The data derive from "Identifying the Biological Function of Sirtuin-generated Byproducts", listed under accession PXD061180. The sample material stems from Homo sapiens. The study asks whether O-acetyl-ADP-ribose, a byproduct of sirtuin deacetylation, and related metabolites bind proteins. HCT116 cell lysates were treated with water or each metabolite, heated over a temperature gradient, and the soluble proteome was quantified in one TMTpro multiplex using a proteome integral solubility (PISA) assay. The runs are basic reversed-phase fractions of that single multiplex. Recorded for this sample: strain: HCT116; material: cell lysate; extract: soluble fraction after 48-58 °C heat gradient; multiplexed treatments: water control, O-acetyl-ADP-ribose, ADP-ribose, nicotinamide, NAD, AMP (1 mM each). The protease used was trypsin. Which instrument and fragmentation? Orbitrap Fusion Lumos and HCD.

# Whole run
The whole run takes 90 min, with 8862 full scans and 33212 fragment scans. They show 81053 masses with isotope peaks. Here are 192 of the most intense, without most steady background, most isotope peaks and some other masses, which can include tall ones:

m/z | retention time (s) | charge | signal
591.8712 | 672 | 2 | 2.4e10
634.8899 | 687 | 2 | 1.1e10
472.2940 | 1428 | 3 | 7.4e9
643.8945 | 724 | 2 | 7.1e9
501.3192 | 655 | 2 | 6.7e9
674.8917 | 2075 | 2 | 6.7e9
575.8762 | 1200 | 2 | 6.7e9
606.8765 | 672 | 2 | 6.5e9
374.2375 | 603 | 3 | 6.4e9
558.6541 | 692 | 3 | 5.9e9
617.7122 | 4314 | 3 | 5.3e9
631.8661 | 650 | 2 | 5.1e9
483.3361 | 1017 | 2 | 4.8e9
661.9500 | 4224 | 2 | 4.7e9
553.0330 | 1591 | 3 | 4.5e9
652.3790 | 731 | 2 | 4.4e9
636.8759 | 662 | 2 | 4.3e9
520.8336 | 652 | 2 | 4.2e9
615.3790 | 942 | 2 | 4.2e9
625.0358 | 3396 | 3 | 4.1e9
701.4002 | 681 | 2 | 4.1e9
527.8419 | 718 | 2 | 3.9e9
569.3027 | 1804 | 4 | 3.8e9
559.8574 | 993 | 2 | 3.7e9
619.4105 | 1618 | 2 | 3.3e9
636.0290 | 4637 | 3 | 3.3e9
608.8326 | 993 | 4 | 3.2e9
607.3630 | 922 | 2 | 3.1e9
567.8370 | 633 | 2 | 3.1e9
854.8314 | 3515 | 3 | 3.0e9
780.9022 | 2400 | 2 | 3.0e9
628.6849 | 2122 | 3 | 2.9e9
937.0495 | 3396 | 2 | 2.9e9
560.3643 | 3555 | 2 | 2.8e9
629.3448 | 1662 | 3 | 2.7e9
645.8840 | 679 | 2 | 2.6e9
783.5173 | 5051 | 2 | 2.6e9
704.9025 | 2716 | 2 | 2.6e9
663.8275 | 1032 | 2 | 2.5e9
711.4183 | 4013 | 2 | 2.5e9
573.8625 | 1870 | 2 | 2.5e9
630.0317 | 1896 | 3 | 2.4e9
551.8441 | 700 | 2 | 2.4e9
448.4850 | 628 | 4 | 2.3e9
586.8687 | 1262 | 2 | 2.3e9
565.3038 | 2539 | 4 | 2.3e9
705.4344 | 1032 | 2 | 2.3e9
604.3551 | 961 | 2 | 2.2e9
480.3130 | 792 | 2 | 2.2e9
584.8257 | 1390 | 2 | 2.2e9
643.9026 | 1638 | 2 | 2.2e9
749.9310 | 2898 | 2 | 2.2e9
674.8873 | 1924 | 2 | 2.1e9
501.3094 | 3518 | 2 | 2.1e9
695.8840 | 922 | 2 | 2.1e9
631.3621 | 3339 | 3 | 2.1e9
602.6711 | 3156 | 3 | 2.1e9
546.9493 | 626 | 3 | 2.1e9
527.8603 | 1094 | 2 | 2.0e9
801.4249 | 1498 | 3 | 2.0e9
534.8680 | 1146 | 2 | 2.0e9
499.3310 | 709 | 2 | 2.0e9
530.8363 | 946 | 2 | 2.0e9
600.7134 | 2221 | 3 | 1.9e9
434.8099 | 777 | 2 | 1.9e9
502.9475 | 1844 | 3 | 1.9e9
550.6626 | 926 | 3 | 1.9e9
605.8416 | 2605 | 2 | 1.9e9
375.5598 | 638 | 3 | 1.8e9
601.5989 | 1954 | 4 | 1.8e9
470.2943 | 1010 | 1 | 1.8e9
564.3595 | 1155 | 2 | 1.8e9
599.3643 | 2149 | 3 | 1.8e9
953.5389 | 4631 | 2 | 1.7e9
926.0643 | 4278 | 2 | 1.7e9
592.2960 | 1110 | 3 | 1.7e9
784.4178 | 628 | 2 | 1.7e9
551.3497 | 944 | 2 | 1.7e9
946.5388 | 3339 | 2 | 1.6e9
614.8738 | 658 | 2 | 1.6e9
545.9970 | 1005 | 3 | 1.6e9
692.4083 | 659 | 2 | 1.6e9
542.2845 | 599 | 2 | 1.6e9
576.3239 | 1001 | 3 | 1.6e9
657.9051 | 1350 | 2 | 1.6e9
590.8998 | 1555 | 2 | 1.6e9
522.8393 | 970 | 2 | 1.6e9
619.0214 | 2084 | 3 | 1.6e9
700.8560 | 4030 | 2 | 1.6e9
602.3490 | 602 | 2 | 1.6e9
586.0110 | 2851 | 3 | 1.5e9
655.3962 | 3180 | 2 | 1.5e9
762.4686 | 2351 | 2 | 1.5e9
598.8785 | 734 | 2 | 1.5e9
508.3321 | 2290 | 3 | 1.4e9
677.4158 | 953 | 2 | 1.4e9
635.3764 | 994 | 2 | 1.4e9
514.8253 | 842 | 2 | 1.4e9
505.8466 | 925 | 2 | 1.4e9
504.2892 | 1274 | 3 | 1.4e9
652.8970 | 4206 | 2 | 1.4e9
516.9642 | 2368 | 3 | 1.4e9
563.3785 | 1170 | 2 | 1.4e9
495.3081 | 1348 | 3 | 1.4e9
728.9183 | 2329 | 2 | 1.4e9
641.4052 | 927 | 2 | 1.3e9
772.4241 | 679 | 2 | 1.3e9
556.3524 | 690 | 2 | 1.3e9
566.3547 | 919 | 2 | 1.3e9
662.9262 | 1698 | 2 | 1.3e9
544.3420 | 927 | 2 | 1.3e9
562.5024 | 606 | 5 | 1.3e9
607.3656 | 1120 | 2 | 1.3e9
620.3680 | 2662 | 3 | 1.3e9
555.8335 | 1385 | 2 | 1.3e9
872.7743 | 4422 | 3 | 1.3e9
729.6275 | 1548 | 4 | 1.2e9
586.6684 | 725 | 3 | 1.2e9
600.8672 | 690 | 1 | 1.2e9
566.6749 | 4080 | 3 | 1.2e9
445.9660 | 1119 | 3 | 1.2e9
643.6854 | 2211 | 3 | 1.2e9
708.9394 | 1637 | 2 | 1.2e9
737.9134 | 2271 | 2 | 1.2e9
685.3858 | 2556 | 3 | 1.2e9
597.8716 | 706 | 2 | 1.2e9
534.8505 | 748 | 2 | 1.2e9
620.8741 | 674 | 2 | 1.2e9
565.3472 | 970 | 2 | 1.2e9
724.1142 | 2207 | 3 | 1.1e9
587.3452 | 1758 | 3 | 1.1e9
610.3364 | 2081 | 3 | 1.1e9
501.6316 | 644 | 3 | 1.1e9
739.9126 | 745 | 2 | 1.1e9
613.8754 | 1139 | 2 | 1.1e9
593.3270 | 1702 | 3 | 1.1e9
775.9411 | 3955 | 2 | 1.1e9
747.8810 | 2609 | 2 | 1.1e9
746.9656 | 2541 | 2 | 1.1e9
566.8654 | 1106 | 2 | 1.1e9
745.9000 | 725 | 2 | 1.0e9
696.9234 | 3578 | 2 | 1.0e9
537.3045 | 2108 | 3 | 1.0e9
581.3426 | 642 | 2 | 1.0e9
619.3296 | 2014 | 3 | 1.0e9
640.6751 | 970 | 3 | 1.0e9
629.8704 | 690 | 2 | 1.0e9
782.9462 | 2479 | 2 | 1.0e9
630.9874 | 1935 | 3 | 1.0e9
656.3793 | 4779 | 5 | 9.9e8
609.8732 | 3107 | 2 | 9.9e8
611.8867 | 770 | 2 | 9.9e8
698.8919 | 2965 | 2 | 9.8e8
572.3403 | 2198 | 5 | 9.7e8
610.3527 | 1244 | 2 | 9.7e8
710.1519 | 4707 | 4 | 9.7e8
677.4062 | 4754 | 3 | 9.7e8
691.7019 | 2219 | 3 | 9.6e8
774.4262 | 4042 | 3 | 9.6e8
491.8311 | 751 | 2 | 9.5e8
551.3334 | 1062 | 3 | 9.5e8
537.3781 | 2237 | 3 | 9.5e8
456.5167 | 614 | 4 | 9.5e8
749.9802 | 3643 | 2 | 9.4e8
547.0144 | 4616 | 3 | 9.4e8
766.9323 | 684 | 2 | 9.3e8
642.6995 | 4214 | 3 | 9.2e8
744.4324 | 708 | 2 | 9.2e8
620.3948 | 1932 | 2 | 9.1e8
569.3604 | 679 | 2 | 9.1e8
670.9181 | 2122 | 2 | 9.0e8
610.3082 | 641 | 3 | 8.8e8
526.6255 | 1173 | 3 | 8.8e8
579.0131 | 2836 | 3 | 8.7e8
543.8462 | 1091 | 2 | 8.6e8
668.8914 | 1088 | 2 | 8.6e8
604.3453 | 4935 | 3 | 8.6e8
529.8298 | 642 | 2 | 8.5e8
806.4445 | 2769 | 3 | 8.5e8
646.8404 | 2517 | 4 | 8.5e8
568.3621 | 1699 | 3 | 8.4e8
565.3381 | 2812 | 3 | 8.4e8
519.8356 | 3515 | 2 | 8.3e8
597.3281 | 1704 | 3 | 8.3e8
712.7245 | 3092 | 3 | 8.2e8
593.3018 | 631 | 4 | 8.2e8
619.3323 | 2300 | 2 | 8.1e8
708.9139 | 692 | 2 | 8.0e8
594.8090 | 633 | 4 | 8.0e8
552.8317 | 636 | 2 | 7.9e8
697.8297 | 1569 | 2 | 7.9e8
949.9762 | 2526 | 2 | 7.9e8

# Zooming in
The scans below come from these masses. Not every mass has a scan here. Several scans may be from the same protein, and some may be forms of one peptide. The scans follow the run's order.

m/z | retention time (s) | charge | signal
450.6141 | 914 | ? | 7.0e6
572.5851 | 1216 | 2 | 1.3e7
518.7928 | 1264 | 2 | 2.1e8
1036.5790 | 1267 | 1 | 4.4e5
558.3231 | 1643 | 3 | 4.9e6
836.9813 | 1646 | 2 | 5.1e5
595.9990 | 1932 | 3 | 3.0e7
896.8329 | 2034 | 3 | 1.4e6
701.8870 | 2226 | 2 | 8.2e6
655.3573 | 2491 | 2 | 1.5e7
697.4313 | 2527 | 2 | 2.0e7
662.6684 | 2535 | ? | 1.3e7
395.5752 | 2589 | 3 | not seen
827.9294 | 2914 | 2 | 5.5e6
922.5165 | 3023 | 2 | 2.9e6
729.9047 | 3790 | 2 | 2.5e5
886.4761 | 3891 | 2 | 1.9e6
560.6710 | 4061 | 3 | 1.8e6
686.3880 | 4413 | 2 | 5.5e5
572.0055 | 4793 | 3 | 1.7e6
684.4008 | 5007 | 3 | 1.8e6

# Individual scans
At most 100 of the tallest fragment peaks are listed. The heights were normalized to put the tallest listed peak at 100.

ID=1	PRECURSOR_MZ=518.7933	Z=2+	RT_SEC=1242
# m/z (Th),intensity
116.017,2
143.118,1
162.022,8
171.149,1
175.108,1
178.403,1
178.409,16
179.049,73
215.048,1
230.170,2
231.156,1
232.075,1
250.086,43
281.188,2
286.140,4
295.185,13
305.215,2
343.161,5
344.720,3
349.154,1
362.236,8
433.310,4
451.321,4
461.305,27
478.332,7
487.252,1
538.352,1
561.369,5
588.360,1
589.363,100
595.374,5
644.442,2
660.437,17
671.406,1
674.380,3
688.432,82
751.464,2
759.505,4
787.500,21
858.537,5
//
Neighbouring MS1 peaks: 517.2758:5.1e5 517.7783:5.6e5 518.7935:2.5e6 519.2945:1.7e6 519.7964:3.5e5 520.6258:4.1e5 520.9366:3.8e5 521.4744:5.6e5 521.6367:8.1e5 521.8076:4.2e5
Peak assignments:
179.049  y1 +C[+57.0215]
250.086  y2 +A
349.154  y3 +V
362.236  b1 +[+304.2071]-G
461.305  b2 +V
589.363  b3 +Q
688.432  b4 +V
787.500  b5 +V
858.537  b6 +A
232.075  y2-H2O
671.406  b4-NH3
433.310  a2
561.369  a3
660.437  a4
759.505  a5
305.215  tag ion
ID: [+304.2071]-GVQVVAC[+57.0215] (99%)
From: Peroxiredoxin-5, mitochondrial (PRDX5, P30044)

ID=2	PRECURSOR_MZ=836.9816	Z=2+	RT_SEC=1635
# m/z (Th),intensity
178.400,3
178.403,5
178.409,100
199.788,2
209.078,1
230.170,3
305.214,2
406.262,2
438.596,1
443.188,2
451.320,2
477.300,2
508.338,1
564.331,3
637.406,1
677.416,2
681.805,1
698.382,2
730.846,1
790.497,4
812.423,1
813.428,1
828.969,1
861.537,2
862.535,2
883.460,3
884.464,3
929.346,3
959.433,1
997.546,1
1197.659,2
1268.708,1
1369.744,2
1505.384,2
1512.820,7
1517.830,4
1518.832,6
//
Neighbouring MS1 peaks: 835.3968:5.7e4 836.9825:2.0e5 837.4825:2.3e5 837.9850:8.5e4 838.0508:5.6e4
Peak assignments:
451.320  y1 +K[+304.2071]
698.382  y3 +SC[+57.0215]
812.423  y4 +N
883.460  y5 +A
406.262  b1 +[+304.2071]-T
477.300  b2 +A
564.331  b3 +S
677.416  b4 +L
790.497  b5 +I
861.537  b6 +A
305.214  tag ion
813.428  y4 13C
ID: [+304.2071]-TASLIANSC[+57.0215]K[+304.2071] (90%)
From: All trans-polyprenyl-diphosphate synthase PDSS1 (PDSS1, Q5T2R2)

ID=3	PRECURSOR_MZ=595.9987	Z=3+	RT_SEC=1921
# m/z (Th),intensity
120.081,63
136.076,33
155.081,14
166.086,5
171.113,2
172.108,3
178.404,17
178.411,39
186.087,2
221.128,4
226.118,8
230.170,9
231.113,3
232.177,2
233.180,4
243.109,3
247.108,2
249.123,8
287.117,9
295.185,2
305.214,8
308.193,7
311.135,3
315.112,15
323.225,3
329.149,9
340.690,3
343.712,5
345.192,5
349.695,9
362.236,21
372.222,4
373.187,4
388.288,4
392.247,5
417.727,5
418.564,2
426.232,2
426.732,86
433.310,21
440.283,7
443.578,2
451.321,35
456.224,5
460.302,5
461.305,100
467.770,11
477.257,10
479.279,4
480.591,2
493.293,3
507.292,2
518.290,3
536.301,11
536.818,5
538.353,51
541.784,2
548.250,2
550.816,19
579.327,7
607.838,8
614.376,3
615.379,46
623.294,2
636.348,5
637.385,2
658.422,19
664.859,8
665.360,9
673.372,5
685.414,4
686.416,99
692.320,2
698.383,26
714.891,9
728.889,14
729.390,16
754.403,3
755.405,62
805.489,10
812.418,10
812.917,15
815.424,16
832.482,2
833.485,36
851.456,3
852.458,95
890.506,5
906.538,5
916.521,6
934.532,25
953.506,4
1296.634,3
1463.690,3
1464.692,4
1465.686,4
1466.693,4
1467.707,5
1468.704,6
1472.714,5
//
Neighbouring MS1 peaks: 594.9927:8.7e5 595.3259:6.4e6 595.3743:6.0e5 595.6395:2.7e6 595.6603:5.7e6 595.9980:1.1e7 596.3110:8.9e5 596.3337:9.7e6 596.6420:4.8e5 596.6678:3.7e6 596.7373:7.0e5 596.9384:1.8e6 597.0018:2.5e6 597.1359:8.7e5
Peak assignments:
451.321  y1 +K[+304.2071]
538.353  y2 +S
698.383  y3 +C[+57.0215]
349.695  y3²⁺
755.405  y4 +G
852.458  y5 +P
426.732  y5²⁺
953.506  y6 +T
477.257  y6²⁺
362.236  b1 +[+304.2071]-G
461.305  b2 +V
615.379  b4 +PG
686.416  b5 +A
833.485  b6 +F
934.532  b7 +T
340.690  y3-H2O²⁺
417.727  y5-H2O²⁺
541.784  y7-H2O²⁺
916.521  b7-H2O
433.310  a2
658.422  a5
805.489  a6
906.538  a7
155.081  PG internal
221.128  FT-CO internal
226.118  PGA internal
231.113  FT-H2O internal
249.123  FT internal
315.112  PGC[+57.0215] internal
373.187  PGAF internal
120.081  Imm-F
305.214  tag ion
ID: [+304.2071]-GVPGAFTPGC[+57.0215]SK[+304.2071] (99%)
From: Peroxiredoxin-5, mitochondrial (PRDX5, P30044)

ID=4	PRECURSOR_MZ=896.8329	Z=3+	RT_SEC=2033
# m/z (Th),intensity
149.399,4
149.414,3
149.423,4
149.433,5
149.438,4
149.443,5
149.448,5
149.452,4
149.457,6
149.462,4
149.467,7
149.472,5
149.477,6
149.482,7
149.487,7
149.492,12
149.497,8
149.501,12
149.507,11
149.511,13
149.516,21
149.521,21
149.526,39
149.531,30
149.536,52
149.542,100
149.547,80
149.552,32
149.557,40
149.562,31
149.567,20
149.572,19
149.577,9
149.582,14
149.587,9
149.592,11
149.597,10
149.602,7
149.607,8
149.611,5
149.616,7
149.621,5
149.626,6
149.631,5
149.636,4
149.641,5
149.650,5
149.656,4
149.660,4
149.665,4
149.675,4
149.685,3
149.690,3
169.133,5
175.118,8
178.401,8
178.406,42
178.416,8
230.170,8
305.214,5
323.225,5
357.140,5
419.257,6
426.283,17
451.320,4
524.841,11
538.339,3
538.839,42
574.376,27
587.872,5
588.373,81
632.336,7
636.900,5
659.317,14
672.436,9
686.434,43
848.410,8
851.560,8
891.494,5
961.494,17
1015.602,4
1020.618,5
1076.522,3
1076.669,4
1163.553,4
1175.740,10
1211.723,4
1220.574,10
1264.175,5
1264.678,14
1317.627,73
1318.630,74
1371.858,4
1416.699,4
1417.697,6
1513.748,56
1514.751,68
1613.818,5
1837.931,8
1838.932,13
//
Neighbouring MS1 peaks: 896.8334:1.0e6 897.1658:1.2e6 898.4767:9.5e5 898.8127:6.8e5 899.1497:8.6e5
Peak assignments:
175.118  y1 +R
632.336  y5
848.410  y7 +SE
961.494  y8 +I
1076.522  y9 +D
1163.553  y10 +S
1220.574  y11 +G
1317.627  y12 +P
659.317  y12²⁺
1416.699  y13 +V
1513.748  y14 +P
1837.931  y17 +PQV
419.257  b1 +[+304.2071]-N
851.560  b2 +K[+304.2071]
426.283  b2²⁺
1076.669  b4 +PQ
538.839  b4²⁺
1175.740  b5 +V
588.373  b5²⁺
636.900  b6²⁺ +P
1371.858  b7 +V
686.434  b7²⁺
357.140  PGSD internal
305.214  tag ion
1318.630  y12 13C
1417.697  y13 13C
1514.751  y14 13C
1838.932  y17 13C
ID: [+304.2071]-NK[+304.2071]PQVPVPGSDISETQVER (99%)
From: PIN2/TERF1-interacting telomerase inhibitor 1 (PINX1, Q96BK5)

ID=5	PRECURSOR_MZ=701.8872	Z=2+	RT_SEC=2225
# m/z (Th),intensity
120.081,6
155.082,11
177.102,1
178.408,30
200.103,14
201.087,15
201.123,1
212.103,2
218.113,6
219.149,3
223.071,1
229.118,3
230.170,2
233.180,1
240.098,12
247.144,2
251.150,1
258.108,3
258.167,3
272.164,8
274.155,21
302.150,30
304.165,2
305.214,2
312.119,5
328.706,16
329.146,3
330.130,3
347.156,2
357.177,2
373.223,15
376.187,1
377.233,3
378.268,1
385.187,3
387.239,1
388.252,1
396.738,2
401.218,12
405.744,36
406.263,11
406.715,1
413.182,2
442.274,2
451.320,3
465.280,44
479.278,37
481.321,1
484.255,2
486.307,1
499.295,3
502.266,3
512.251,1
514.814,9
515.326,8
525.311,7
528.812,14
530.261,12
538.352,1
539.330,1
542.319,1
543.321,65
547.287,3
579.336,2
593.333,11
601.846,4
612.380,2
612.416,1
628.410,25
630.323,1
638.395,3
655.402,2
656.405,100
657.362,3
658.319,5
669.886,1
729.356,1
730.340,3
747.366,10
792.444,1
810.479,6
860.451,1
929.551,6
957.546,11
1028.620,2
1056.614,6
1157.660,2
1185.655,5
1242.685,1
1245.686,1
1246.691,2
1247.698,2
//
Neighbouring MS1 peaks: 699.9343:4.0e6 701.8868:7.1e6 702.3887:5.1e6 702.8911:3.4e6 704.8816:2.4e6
Peak assignments:
218.113  y2 +QA
347.156  y3 +E
747.366  y7
860.451  y8 +L
406.263  b1 +[+304.2071]-T
543.321  b2 +H
656.405  b3 +L
810.479  b5 +PG
405.744  b5²⁺
957.546  b6 +F
479.278  b6²⁺
1056.614  b7 +V
528.812  b7²⁺
1185.655  b8 +E
593.333  b8²⁺
657.362  b9²⁺ +Q
200.103  y2-H2O
201.087  y2-NH3
329.146  y3-H2O
330.130  y3-NH3
729.356  y7-H2O
730.340  y7-NH3
525.311  b2-H2O
638.395  b3-H2O
396.738  b5-H2O²⁺
378.268  a1
515.326  a2
628.410  a3
929.551  a6
1028.620  a7
1157.660  a8
155.082  PG internal
201.123  VE-CO internal
219.149  FV-CO internal
229.118  VE internal
240.098  EQ-H2O internal
247.144  FV internal
251.150  HL internal
258.108  EQ internal
302.150  PGF internal
304.165  GFV internal
357.177  VEQ internal
376.187  FVE internal
401.218  PGFV internal
530.261  PGFVE internal
658.319  PGFVEQ internal
120.081  Imm-F
305.214  tag ion
ID: [+304.2071]-THLPGFVEQA (99%)
From: Peroxiredoxin-5, mitochondrial (PRDX5, P30044)

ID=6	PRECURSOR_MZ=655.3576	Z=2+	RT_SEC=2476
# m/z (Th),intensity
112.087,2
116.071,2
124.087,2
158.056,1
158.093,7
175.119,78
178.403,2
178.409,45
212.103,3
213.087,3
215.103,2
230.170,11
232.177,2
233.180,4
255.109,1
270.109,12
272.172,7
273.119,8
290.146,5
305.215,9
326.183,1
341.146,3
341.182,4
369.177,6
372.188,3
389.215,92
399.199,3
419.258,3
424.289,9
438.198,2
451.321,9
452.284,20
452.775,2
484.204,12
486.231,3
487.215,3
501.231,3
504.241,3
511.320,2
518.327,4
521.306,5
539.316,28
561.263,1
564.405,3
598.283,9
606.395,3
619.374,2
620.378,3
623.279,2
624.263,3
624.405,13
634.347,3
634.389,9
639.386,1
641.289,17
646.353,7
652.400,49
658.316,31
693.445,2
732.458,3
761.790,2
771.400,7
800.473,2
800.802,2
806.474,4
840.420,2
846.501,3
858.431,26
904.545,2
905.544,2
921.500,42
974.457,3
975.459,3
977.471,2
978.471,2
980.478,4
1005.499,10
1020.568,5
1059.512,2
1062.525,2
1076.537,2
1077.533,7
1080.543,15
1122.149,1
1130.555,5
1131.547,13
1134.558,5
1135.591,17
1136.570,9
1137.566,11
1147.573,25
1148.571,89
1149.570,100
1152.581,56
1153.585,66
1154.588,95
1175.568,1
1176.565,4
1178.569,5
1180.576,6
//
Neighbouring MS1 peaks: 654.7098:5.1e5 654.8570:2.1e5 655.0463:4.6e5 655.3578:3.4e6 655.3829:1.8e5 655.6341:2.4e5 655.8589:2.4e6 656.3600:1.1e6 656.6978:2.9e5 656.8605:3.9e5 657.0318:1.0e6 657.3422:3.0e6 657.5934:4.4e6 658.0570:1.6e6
Peak assignments:
175.119  y1 +R
290.146  y2 +D
389.215  y3 +V
504.241  y4 +D
561.263  y5 +G
658.316  y6 +P
771.400  y7 +L
858.431  y8 +S
452.284  b1 +[+304.2071]-F
539.316  b2 +S
652.400  b3 +L
806.474  b5 +PG
921.500  b6 +D
1020.568  b7 +V
1135.591  b8 +D
158.093  y1-NH3
273.119  y2-NH3
372.188  y3-NH3
486.231  y4-H2O
487.215  y4-NH3
641.289  y6-NH3
840.420  y8-H2O
521.306  b2-H2O
634.389  b3-H2O
424.289  a1
511.320  a2
624.405  a3
646.353  precursor-H2O²⁺
270.109  PGD internal
369.177  PGDV internal
484.204  PGDVD internal
112.087  Imm-R-NH3
305.215  tag ion
ID: [+304.2071]-FSLPGDVDR (99%)
From: All trans-polyprenyl-diphosphate synthase PDSS1 (PDSS1, Q5T2R2)

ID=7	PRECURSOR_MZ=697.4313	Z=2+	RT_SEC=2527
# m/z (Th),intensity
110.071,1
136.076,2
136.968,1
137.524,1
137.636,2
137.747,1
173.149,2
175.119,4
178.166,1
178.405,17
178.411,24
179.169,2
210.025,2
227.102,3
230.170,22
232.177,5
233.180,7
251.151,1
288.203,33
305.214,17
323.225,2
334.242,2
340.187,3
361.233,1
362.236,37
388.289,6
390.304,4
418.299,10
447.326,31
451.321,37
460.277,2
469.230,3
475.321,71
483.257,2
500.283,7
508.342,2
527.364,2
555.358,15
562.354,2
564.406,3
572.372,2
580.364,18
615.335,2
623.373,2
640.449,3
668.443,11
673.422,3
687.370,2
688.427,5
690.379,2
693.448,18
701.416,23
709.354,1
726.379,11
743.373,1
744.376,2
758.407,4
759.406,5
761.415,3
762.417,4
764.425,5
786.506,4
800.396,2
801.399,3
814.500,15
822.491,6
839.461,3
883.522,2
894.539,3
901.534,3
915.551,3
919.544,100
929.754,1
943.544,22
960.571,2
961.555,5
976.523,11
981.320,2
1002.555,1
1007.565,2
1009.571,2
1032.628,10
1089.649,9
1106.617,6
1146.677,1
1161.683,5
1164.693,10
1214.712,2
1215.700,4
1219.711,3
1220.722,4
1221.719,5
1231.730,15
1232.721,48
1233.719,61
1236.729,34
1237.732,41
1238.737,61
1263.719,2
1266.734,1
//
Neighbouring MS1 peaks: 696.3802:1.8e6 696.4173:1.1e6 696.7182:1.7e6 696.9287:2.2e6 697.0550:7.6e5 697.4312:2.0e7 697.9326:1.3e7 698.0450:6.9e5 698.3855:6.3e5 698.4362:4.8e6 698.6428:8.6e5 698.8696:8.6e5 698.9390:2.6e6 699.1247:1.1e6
Peak assignments:
451.321  y1 +K[+304.2071]
580.364  y2 +E
693.448  y3 +L
822.491  y4 +E
919.544  y5 +P
460.277  y5²⁺
1032.628  y6 +L
362.236  b1 +[+304.2071]-G
475.321  b2 +L
572.372  b3 +P
701.416  b4 +E
814.500  b5 +L
943.544  b6 +E
562.354  y2-H2O
901.534  y5-H2O
334.242  a1
447.326  a2
673.422  a4
786.506  a5
915.551  a6
688.427  precursor-H2O²⁺
340.187  LPE internal
469.230  PELE internal
305.214  tag ion
ID: [+304.2071]-GLPELEK[+304.2071] (99%)
From: Mitogen-activated protein kinase 12 (MAPK12, P53778)

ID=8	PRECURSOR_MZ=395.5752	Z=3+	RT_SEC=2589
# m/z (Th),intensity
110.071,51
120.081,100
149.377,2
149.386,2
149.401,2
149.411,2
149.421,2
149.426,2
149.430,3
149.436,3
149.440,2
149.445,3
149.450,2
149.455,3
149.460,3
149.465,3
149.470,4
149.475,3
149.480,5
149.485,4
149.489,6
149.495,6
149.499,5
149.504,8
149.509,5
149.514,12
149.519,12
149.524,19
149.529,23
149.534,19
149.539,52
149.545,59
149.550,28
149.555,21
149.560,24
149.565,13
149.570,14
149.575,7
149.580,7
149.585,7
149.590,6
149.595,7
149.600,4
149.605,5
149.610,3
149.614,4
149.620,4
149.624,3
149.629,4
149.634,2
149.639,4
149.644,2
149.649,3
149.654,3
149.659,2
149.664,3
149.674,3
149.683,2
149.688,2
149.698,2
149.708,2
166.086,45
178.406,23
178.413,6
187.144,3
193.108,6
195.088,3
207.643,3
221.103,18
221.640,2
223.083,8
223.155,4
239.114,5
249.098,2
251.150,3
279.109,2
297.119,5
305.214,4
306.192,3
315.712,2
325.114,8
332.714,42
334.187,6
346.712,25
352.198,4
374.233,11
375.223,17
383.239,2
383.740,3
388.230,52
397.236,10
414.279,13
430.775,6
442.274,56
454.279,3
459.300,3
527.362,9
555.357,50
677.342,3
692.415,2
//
Peak assignments:
166.086  y1 +F
442.274  b1 +[+304.2071]-H
221.640  b1²⁺
555.357  b2 +L
692.415  b3 +H
346.712  b3²⁺
397.236  b4²⁺ +T
388.230  b4-H2O²⁺
414.279  a1
527.362  a2
334.187  LHT-H2O internal
352.198  LHT internal
110.071  Imm-H
120.081  Imm-F
305.214  tag ion
ID: [+304.2071]-HLHTLIF (75%)
From: 5'-nucleotidase domain-containing protein 3 (NT5DC3, Q86UY8), if the peptide is right

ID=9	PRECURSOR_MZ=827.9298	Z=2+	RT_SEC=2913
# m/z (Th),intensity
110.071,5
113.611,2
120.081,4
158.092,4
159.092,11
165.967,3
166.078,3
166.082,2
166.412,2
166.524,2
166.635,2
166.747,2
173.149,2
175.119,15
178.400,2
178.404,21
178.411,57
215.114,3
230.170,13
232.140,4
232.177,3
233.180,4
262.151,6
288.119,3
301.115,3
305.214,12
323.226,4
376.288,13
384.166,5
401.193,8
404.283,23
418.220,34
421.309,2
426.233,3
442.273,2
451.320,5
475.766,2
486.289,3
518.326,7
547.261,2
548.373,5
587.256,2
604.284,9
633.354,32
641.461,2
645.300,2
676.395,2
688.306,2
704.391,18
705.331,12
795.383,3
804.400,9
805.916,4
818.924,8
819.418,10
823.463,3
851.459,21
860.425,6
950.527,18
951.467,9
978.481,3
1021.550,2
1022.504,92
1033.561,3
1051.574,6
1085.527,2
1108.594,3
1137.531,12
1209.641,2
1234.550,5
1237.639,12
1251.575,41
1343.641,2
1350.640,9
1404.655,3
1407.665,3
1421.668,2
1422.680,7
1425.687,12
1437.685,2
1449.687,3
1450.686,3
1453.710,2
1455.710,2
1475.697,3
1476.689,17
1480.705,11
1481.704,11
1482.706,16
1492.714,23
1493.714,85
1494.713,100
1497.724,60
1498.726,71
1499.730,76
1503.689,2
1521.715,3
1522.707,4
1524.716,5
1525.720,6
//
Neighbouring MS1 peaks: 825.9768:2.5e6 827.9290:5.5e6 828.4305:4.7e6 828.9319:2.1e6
Peak assignments:
175.119  y1 +R
232.140  y2 +G
418.220  y3 +W
547.261  y4 +E
604.284  y5 +G
705.331  y6 +T
804.400  y7 +V
951.467  y8 +F
1022.504  y9 +A
1137.531  y10 +D
1251.575  y11 +N
404.283  b1 +[+304.2071]-V
518.326  b2 +N
633.354  b3 +D
704.391  b4 +A
851.459  b5 +F
950.527  b6 +V
1051.574  b7 +T
1108.594  b8 +G
1237.639  b9 +E
158.092  y1-NH3
215.114  y2-NH3
401.193  y3-NH3
587.256  y5-NH3
688.306  y6-NH3
1234.550  y11-NH3
1033.561  b7-H2O
376.288  a1
676.395  a4
823.463  a5
1209.641  a9
818.924  precursor-H2O²⁺
819.418  precursor-NH3²⁺
288.119  TGE internal
301.115  NDA internal
120.081  Imm-F
159.092  Imm-W
305.214  tag ion
ID: [+304.2071]-VNDAFVTGEWGR (99%)
From: Peroxiredoxin-5, mitochondrial (PRDX5, P30044)

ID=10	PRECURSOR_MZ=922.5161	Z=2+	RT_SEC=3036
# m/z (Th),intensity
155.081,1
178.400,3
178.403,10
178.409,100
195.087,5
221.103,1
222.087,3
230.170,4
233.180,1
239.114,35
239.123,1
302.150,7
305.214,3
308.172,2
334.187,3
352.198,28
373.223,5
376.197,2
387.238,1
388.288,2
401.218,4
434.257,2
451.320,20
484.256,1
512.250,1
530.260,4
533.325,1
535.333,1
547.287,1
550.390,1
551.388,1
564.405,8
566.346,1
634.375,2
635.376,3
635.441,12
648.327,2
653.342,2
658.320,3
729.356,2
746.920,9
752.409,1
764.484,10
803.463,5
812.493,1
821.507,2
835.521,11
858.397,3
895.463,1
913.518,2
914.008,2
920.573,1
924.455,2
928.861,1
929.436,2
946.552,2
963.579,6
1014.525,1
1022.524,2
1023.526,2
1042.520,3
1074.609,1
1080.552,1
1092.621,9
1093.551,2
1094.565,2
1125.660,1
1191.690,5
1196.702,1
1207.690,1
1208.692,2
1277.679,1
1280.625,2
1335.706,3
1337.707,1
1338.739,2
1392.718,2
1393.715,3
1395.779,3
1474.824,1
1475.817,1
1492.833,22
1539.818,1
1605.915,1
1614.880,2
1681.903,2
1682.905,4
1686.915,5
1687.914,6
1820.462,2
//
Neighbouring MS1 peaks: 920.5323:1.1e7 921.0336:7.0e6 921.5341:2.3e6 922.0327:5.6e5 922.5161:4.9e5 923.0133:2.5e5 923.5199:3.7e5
Peak assignments:
451.320  y1 +K[+304.2071]
564.405  y2 +L
635.441  y3 +A
764.484  y4 +E
835.521  y5 +A
963.579  y6 +Q
1092.621  y7 +E
1191.690  y8 +V
1395.779  y10 +GF
1492.833  y11 +P
746.920  y11²⁺
1605.915  y12 +L
803.463  y12²⁺
239.114  b2 +TH
352.198  b3 +L
653.342  b6 +PGF
752.409  b7 +V
1080.552  b10 +EQA
1280.625  b12 +EA
1393.715  b13 +L
946.552  y6-NH3
1074.609  y7-H2O
1474.824  y11-H2O
1475.817  y11-NH3
221.103  b2-H2O
334.187  b3-H2O
913.518  precursor-H2O²⁺
914.008  precursor-NH3²⁺
155.081  PG internal
302.150  PGF internal
401.218  PGFV internal
530.260  PGFVE internal
658.320  PGFVEQ internal
305.214  tag ion
ID: THLPGFVEQAEALK[+304.2071] (99%)
From: Peroxiredoxin-5, mitochondrial (PRDX5, P30044)

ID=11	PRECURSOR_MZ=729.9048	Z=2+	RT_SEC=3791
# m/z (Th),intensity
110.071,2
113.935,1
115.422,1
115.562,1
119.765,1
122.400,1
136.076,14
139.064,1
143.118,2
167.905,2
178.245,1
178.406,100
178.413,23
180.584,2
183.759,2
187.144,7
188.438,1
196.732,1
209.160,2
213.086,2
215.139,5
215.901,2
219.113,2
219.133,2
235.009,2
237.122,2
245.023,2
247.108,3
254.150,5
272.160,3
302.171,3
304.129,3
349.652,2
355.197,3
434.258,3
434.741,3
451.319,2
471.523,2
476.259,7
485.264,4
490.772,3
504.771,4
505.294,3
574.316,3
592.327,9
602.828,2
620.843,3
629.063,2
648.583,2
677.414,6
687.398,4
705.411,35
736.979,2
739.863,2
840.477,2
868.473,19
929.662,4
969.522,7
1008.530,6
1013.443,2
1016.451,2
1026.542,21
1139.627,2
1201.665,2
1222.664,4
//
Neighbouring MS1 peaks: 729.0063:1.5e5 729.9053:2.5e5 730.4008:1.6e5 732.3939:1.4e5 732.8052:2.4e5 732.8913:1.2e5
Peak assignments:
219.133  y2 +LS
434.258  b1 +[+304.2071]-E
505.294  b2 +A
592.327  b3 +S
705.411  b4 +I
868.473  b5 +Y
969.522  b6 +T
1026.542  b7 +G
1139.627  b8 +I
302.171  y3-H2O
574.316  b3-H2O
687.398  b4-H2O
1008.530  b7-H2O
1222.664  b9-H2O
677.414  a4
840.477  a5
254.150  ASI-H2O internal
272.160  ASI internal
136.076  Imm-Y
ID: [+304.2071]-EASIYTGITLS (99%)
From: V-type proton ATPase catalytic subunit A (ATP6V1A, P38606)

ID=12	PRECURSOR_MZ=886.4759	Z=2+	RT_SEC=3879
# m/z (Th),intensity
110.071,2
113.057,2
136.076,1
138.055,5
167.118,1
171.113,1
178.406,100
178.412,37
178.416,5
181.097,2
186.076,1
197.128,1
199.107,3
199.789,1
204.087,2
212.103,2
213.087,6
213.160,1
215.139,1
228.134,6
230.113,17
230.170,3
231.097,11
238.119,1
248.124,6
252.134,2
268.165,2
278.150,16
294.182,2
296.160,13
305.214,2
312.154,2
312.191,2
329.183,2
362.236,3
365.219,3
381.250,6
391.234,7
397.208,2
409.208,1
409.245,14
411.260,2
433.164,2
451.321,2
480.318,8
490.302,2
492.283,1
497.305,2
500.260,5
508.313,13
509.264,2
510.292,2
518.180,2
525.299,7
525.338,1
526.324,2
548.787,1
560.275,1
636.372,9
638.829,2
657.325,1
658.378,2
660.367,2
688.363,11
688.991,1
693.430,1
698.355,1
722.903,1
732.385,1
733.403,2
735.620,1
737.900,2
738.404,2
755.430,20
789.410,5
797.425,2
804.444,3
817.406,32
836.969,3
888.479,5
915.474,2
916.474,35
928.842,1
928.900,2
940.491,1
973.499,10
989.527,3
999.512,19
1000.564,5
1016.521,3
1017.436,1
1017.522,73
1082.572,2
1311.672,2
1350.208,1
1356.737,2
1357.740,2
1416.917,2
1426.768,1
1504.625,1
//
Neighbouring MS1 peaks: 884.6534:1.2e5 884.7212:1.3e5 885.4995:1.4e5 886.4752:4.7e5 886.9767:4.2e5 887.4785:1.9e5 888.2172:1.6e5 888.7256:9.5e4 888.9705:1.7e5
Peak assignments:
248.124  y2 +QT
658.378  y6
755.430  y7 +P
362.236  b1 +[+304.2071]-G
525.299  b2 +Y
688.363  b3 +Y
817.406  b4 +E
916.474  b5 +V
1017.522  b6 +T
230.113  y2-H2O
231.097  y2-NH3
329.183  y3-H2O
738.404  y7-NH3
999.512  b6-H2O
497.305  a2
660.367  a3
789.410  a4
888.479  a5
989.527  a6
278.150  TPP-H2O internal
294.182  PTL-H2O internal
296.160  TPP internal
312.191  PTL internal
397.208  TPPT internal
409.245  PPTL internal
411.260  PTLV internal
508.313  PPTLV internal
636.372  PPTLVQ internal
136.076  Imm-Y
305.214  tag ion
ID: [+304.2071]-GYYEVTPPTLVQT (99%)
From: Asparagine--tRNA ligase, cytoplasmic (NARS1, O43776)

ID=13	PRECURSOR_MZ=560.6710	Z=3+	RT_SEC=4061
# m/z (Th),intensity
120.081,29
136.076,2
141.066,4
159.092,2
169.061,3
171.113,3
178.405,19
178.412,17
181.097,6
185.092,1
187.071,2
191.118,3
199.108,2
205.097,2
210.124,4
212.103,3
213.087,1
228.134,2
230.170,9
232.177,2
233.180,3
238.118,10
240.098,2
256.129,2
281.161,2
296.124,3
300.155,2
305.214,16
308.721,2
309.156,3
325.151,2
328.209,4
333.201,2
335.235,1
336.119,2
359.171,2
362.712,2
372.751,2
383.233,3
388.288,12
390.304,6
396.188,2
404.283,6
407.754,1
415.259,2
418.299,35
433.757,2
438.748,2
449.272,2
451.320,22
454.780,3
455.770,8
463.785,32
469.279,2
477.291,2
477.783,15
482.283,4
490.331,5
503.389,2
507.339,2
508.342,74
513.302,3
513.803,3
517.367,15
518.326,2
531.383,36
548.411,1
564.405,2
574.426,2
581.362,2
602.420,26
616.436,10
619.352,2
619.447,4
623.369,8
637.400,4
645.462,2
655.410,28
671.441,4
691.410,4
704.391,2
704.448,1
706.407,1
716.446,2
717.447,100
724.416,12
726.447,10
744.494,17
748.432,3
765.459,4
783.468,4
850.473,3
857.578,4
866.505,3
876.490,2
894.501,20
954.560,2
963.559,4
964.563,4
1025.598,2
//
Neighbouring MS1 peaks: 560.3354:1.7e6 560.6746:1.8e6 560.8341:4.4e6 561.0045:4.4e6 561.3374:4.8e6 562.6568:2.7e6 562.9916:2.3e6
Peak assignments:
451.320  y1 +K[+304.2071]
508.342  y2 +G
655.410  y3 +F
328.209  y3²⁺
726.447  y4 +A
783.468  y5 +G
866.505  y6 +T[-18.0106]
433.757  y6²⁺
963.559  y7 +P
482.283  y7²⁺
418.299  b1 +[+304.2071]-L
531.383  b2 +L
602.420  b3 +A
717.447  b4 +D
954.560  b7 +PT[-18.0106]G
1025.598  b8 +A
490.331  y2-H2O
637.400  y3-H2O
390.304  a1
503.389  a2
574.426  a3
141.066  T[-18.0106]G internal
181.097  PT[-18.0106] internal
185.092  DP-CO internal
187.071  AD internal
205.097  FG internal
212.103  T[-18.0106]GA internal
213.087  DP internal
238.118  PT[-18.0106]G internal
296.124  DPT[-18.0106] internal
300.155  LAD internal
309.156  PT[-18.0106]GA internal
359.171  T[-18.0106]GAF internal
120.081  Imm-F
305.214  tag ion
964.563  y7 13C
ID: [+304.2071]-LLADPT[-18.0106]GAFGK[+304.2071] (90%)
From: Peroxiredoxin-5, mitochondrial (PRDX5, P30044)

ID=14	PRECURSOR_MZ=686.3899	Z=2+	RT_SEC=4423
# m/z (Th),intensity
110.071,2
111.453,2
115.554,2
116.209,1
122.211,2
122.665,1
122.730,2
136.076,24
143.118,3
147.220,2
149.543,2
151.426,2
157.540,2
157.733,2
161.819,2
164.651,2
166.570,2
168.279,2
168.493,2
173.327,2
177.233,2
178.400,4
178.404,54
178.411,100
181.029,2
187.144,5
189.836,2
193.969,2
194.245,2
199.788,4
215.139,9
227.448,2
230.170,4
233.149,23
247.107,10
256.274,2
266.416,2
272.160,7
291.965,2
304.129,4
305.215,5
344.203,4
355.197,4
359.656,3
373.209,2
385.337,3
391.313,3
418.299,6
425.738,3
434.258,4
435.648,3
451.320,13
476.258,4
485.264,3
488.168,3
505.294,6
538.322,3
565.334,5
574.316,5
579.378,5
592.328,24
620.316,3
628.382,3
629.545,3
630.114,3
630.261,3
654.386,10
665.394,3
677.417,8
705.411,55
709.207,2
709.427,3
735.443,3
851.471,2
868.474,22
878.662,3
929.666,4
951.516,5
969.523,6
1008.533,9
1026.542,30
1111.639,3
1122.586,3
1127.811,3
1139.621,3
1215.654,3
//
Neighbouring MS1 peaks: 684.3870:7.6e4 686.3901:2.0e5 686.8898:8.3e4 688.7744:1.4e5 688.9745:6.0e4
Compared with scan 11, the neutral mass is about 87.03 Da lighter. Recurring here: that scan's b1, b2, b3, b4, b5, b6, b7 and b8.
Peak assignments:
233.149  y2 +TL
434.258  b1 +[+304.2071]-E
505.294  b2 +A
592.328  b3 +S
705.411  b4 +I
868.474  b5 +Y
969.523  b6 +T
1026.542  b7 +G
1139.621  b8 +I
215.139  y2-H2O
574.316  b3-H2O
951.516  b6-H2O
1008.533  b7-H2O
677.417  a4
1111.639  a8
272.160  ASI internal
373.209  TGIT internal
136.076  Imm-Y
305.215  tag ion
ID: [+304.2071]-EASIYTGITL (99%)
From: V-type proton ATPase catalytic subunit A (ATP6V1A, P38606)

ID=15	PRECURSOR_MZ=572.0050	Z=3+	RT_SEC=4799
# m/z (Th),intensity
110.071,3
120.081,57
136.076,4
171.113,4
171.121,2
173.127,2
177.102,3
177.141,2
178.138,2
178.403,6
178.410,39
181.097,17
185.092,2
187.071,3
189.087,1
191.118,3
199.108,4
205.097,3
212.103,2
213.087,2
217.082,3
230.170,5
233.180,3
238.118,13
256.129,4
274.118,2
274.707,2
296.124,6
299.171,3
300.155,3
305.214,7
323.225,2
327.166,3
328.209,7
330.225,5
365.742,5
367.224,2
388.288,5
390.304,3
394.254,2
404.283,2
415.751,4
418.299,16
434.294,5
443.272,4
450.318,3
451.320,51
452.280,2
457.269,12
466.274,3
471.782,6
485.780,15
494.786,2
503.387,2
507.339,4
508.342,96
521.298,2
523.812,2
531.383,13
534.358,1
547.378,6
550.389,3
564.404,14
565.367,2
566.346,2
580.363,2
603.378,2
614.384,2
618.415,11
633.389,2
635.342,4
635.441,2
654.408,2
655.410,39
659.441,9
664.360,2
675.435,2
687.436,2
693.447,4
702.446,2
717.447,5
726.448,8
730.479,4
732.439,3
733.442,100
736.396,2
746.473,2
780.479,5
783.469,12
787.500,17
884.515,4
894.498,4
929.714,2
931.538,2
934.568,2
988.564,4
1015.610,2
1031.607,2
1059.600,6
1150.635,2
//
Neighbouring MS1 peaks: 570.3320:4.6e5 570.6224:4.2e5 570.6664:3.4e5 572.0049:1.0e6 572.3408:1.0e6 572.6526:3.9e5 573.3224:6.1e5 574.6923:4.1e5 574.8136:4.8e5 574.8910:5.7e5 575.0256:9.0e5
Peak assignments: no assignments
ID: none found

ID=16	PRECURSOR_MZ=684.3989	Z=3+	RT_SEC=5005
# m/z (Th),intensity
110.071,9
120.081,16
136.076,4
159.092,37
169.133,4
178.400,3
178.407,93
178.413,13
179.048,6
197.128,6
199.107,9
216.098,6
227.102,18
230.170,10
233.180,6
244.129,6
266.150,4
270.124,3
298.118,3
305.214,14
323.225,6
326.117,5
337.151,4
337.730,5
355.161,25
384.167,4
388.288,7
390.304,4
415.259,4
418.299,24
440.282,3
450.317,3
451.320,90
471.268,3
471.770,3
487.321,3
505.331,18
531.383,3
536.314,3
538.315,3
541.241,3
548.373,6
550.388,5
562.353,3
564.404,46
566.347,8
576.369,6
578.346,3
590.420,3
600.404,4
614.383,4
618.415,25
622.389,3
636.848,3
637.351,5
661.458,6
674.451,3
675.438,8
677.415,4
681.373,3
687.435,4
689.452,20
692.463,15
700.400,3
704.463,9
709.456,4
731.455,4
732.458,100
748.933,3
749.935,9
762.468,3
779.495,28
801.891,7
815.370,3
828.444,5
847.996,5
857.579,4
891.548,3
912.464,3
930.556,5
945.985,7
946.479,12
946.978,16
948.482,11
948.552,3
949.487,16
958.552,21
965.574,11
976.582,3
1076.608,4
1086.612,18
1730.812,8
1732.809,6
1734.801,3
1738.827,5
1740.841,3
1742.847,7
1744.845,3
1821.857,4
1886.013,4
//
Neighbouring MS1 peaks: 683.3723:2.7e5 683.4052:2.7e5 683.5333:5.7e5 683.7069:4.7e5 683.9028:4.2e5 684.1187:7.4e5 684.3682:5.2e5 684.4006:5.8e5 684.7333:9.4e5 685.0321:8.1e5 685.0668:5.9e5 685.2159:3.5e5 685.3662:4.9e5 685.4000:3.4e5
Peak assignments:
451.320  y1 +K[+304.2071]
564.404  y2 +L
692.463  y3 +Q
779.495  y4 +S
965.574  y5 +W
418.299  b1 +[+304.2071]-I
505.331  b2 +S
618.415  b3 +L
732.458  b4 +N
958.552  b6 +PE
1086.612  b7 +Q
674.451  y3-H2O
675.438  y3-NH3
762.468  y4-NH3
948.552  y5-NH3
1076.608  y6-NH3
538.315  y6-H2O²⁺
487.321  b2-H2O
600.404  b3-H2O
390.304  a1
590.420  a3
704.463  a4
930.556  a6
199.107  PE-CO internal
216.098  SQ internal
227.102  PE internal
337.151  PEQ-H2O internal
355.161  PEQ internal
541.241  PEQW internal
159.092  Imm-W
305.214  tag ion
ID: [+304.2071]-ISLNPEQWSQLK[+304.2071] (99%)
From: Activated RNA polymerase II transcriptional coactivator p15 (SUB1, P53999)

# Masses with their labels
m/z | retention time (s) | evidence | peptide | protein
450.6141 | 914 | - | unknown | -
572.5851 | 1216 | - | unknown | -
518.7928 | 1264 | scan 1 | [+304.2071]-GVQVVAC[+57.0215] | PRDX5
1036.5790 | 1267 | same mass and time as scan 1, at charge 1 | [+304.2071]-GVQVVAC[+57.0215] | PRDX5
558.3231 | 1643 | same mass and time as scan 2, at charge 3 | [+304.2071]-TASLIANSC[+57.0215]K[+304.2071] | PDSS1
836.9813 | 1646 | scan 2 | [+304.2071]-TASLIANSC[+57.0215]K[+304.2071] | PDSS1
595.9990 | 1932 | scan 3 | [+304.2071]-GVPGAFTPGC[+57.0215]SK[+304.2071] | PRDX5
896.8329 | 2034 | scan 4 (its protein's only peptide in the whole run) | [+304.2071]-NK[+304.2071]PQVPVPGSDISETQVER | PINX1 (rests on one peptide)
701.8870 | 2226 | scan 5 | [+304.2071]-THLPGFVEQA | PRDX5
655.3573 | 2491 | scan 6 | [+304.2071]-FSLPGDVDR | PDSS1
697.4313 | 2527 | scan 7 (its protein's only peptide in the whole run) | [+304.2071]-GLPELEK[+304.2071] | MAPK12 (rests on one peptide)
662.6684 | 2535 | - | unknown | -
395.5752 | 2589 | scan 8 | [+304.2071]-HLHTLIF (uncertain) | NT5DC3, if the peptide is right
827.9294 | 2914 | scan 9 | [+304.2071]-VNDAFVTGEWGR | PRDX5
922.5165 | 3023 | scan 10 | THLPGFVEQAEALK[+304.2071] | PRDX5
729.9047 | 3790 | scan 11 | [+304.2071]-EASIYTGITLS | ATP6V1A
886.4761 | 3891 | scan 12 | [+304.2071]-GYYEVTPPTLVQT | NARS1
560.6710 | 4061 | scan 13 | [+304.2071]-LLADPT[-18.0106]GAFGK[+304.2071] | PRDX5
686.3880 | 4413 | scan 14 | [+304.2071]-EASIYTGITL | ATP6V1A
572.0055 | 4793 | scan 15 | unknown | -
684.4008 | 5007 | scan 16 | [+304.2071]-ISLNPEQWSQLK[+304.2071] | SUB1

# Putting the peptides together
- Scans 1, 3, 5, 9, 10 and 13: 6 peptides of Peroxiredoxin-5, mitochondrial (PRDX5, P30044). These scans cover residues 91-116, 119-125, 128-139 and 149-159 of its 214 residues.
- Scans 2 and 6: 2 peptides of All trans-polyprenyl-diphosphate synthase PDSS1 (PDSS1, Q5T2R2). These scans cover residues 267-276 and 354-362 of its 415 residues.
- Scans 11 and 14: 2 peptides of V-type proton ATPase catalytic subunit A (ATP6V1A, P38606). These scans cover residues 324-334 of its 617 residues.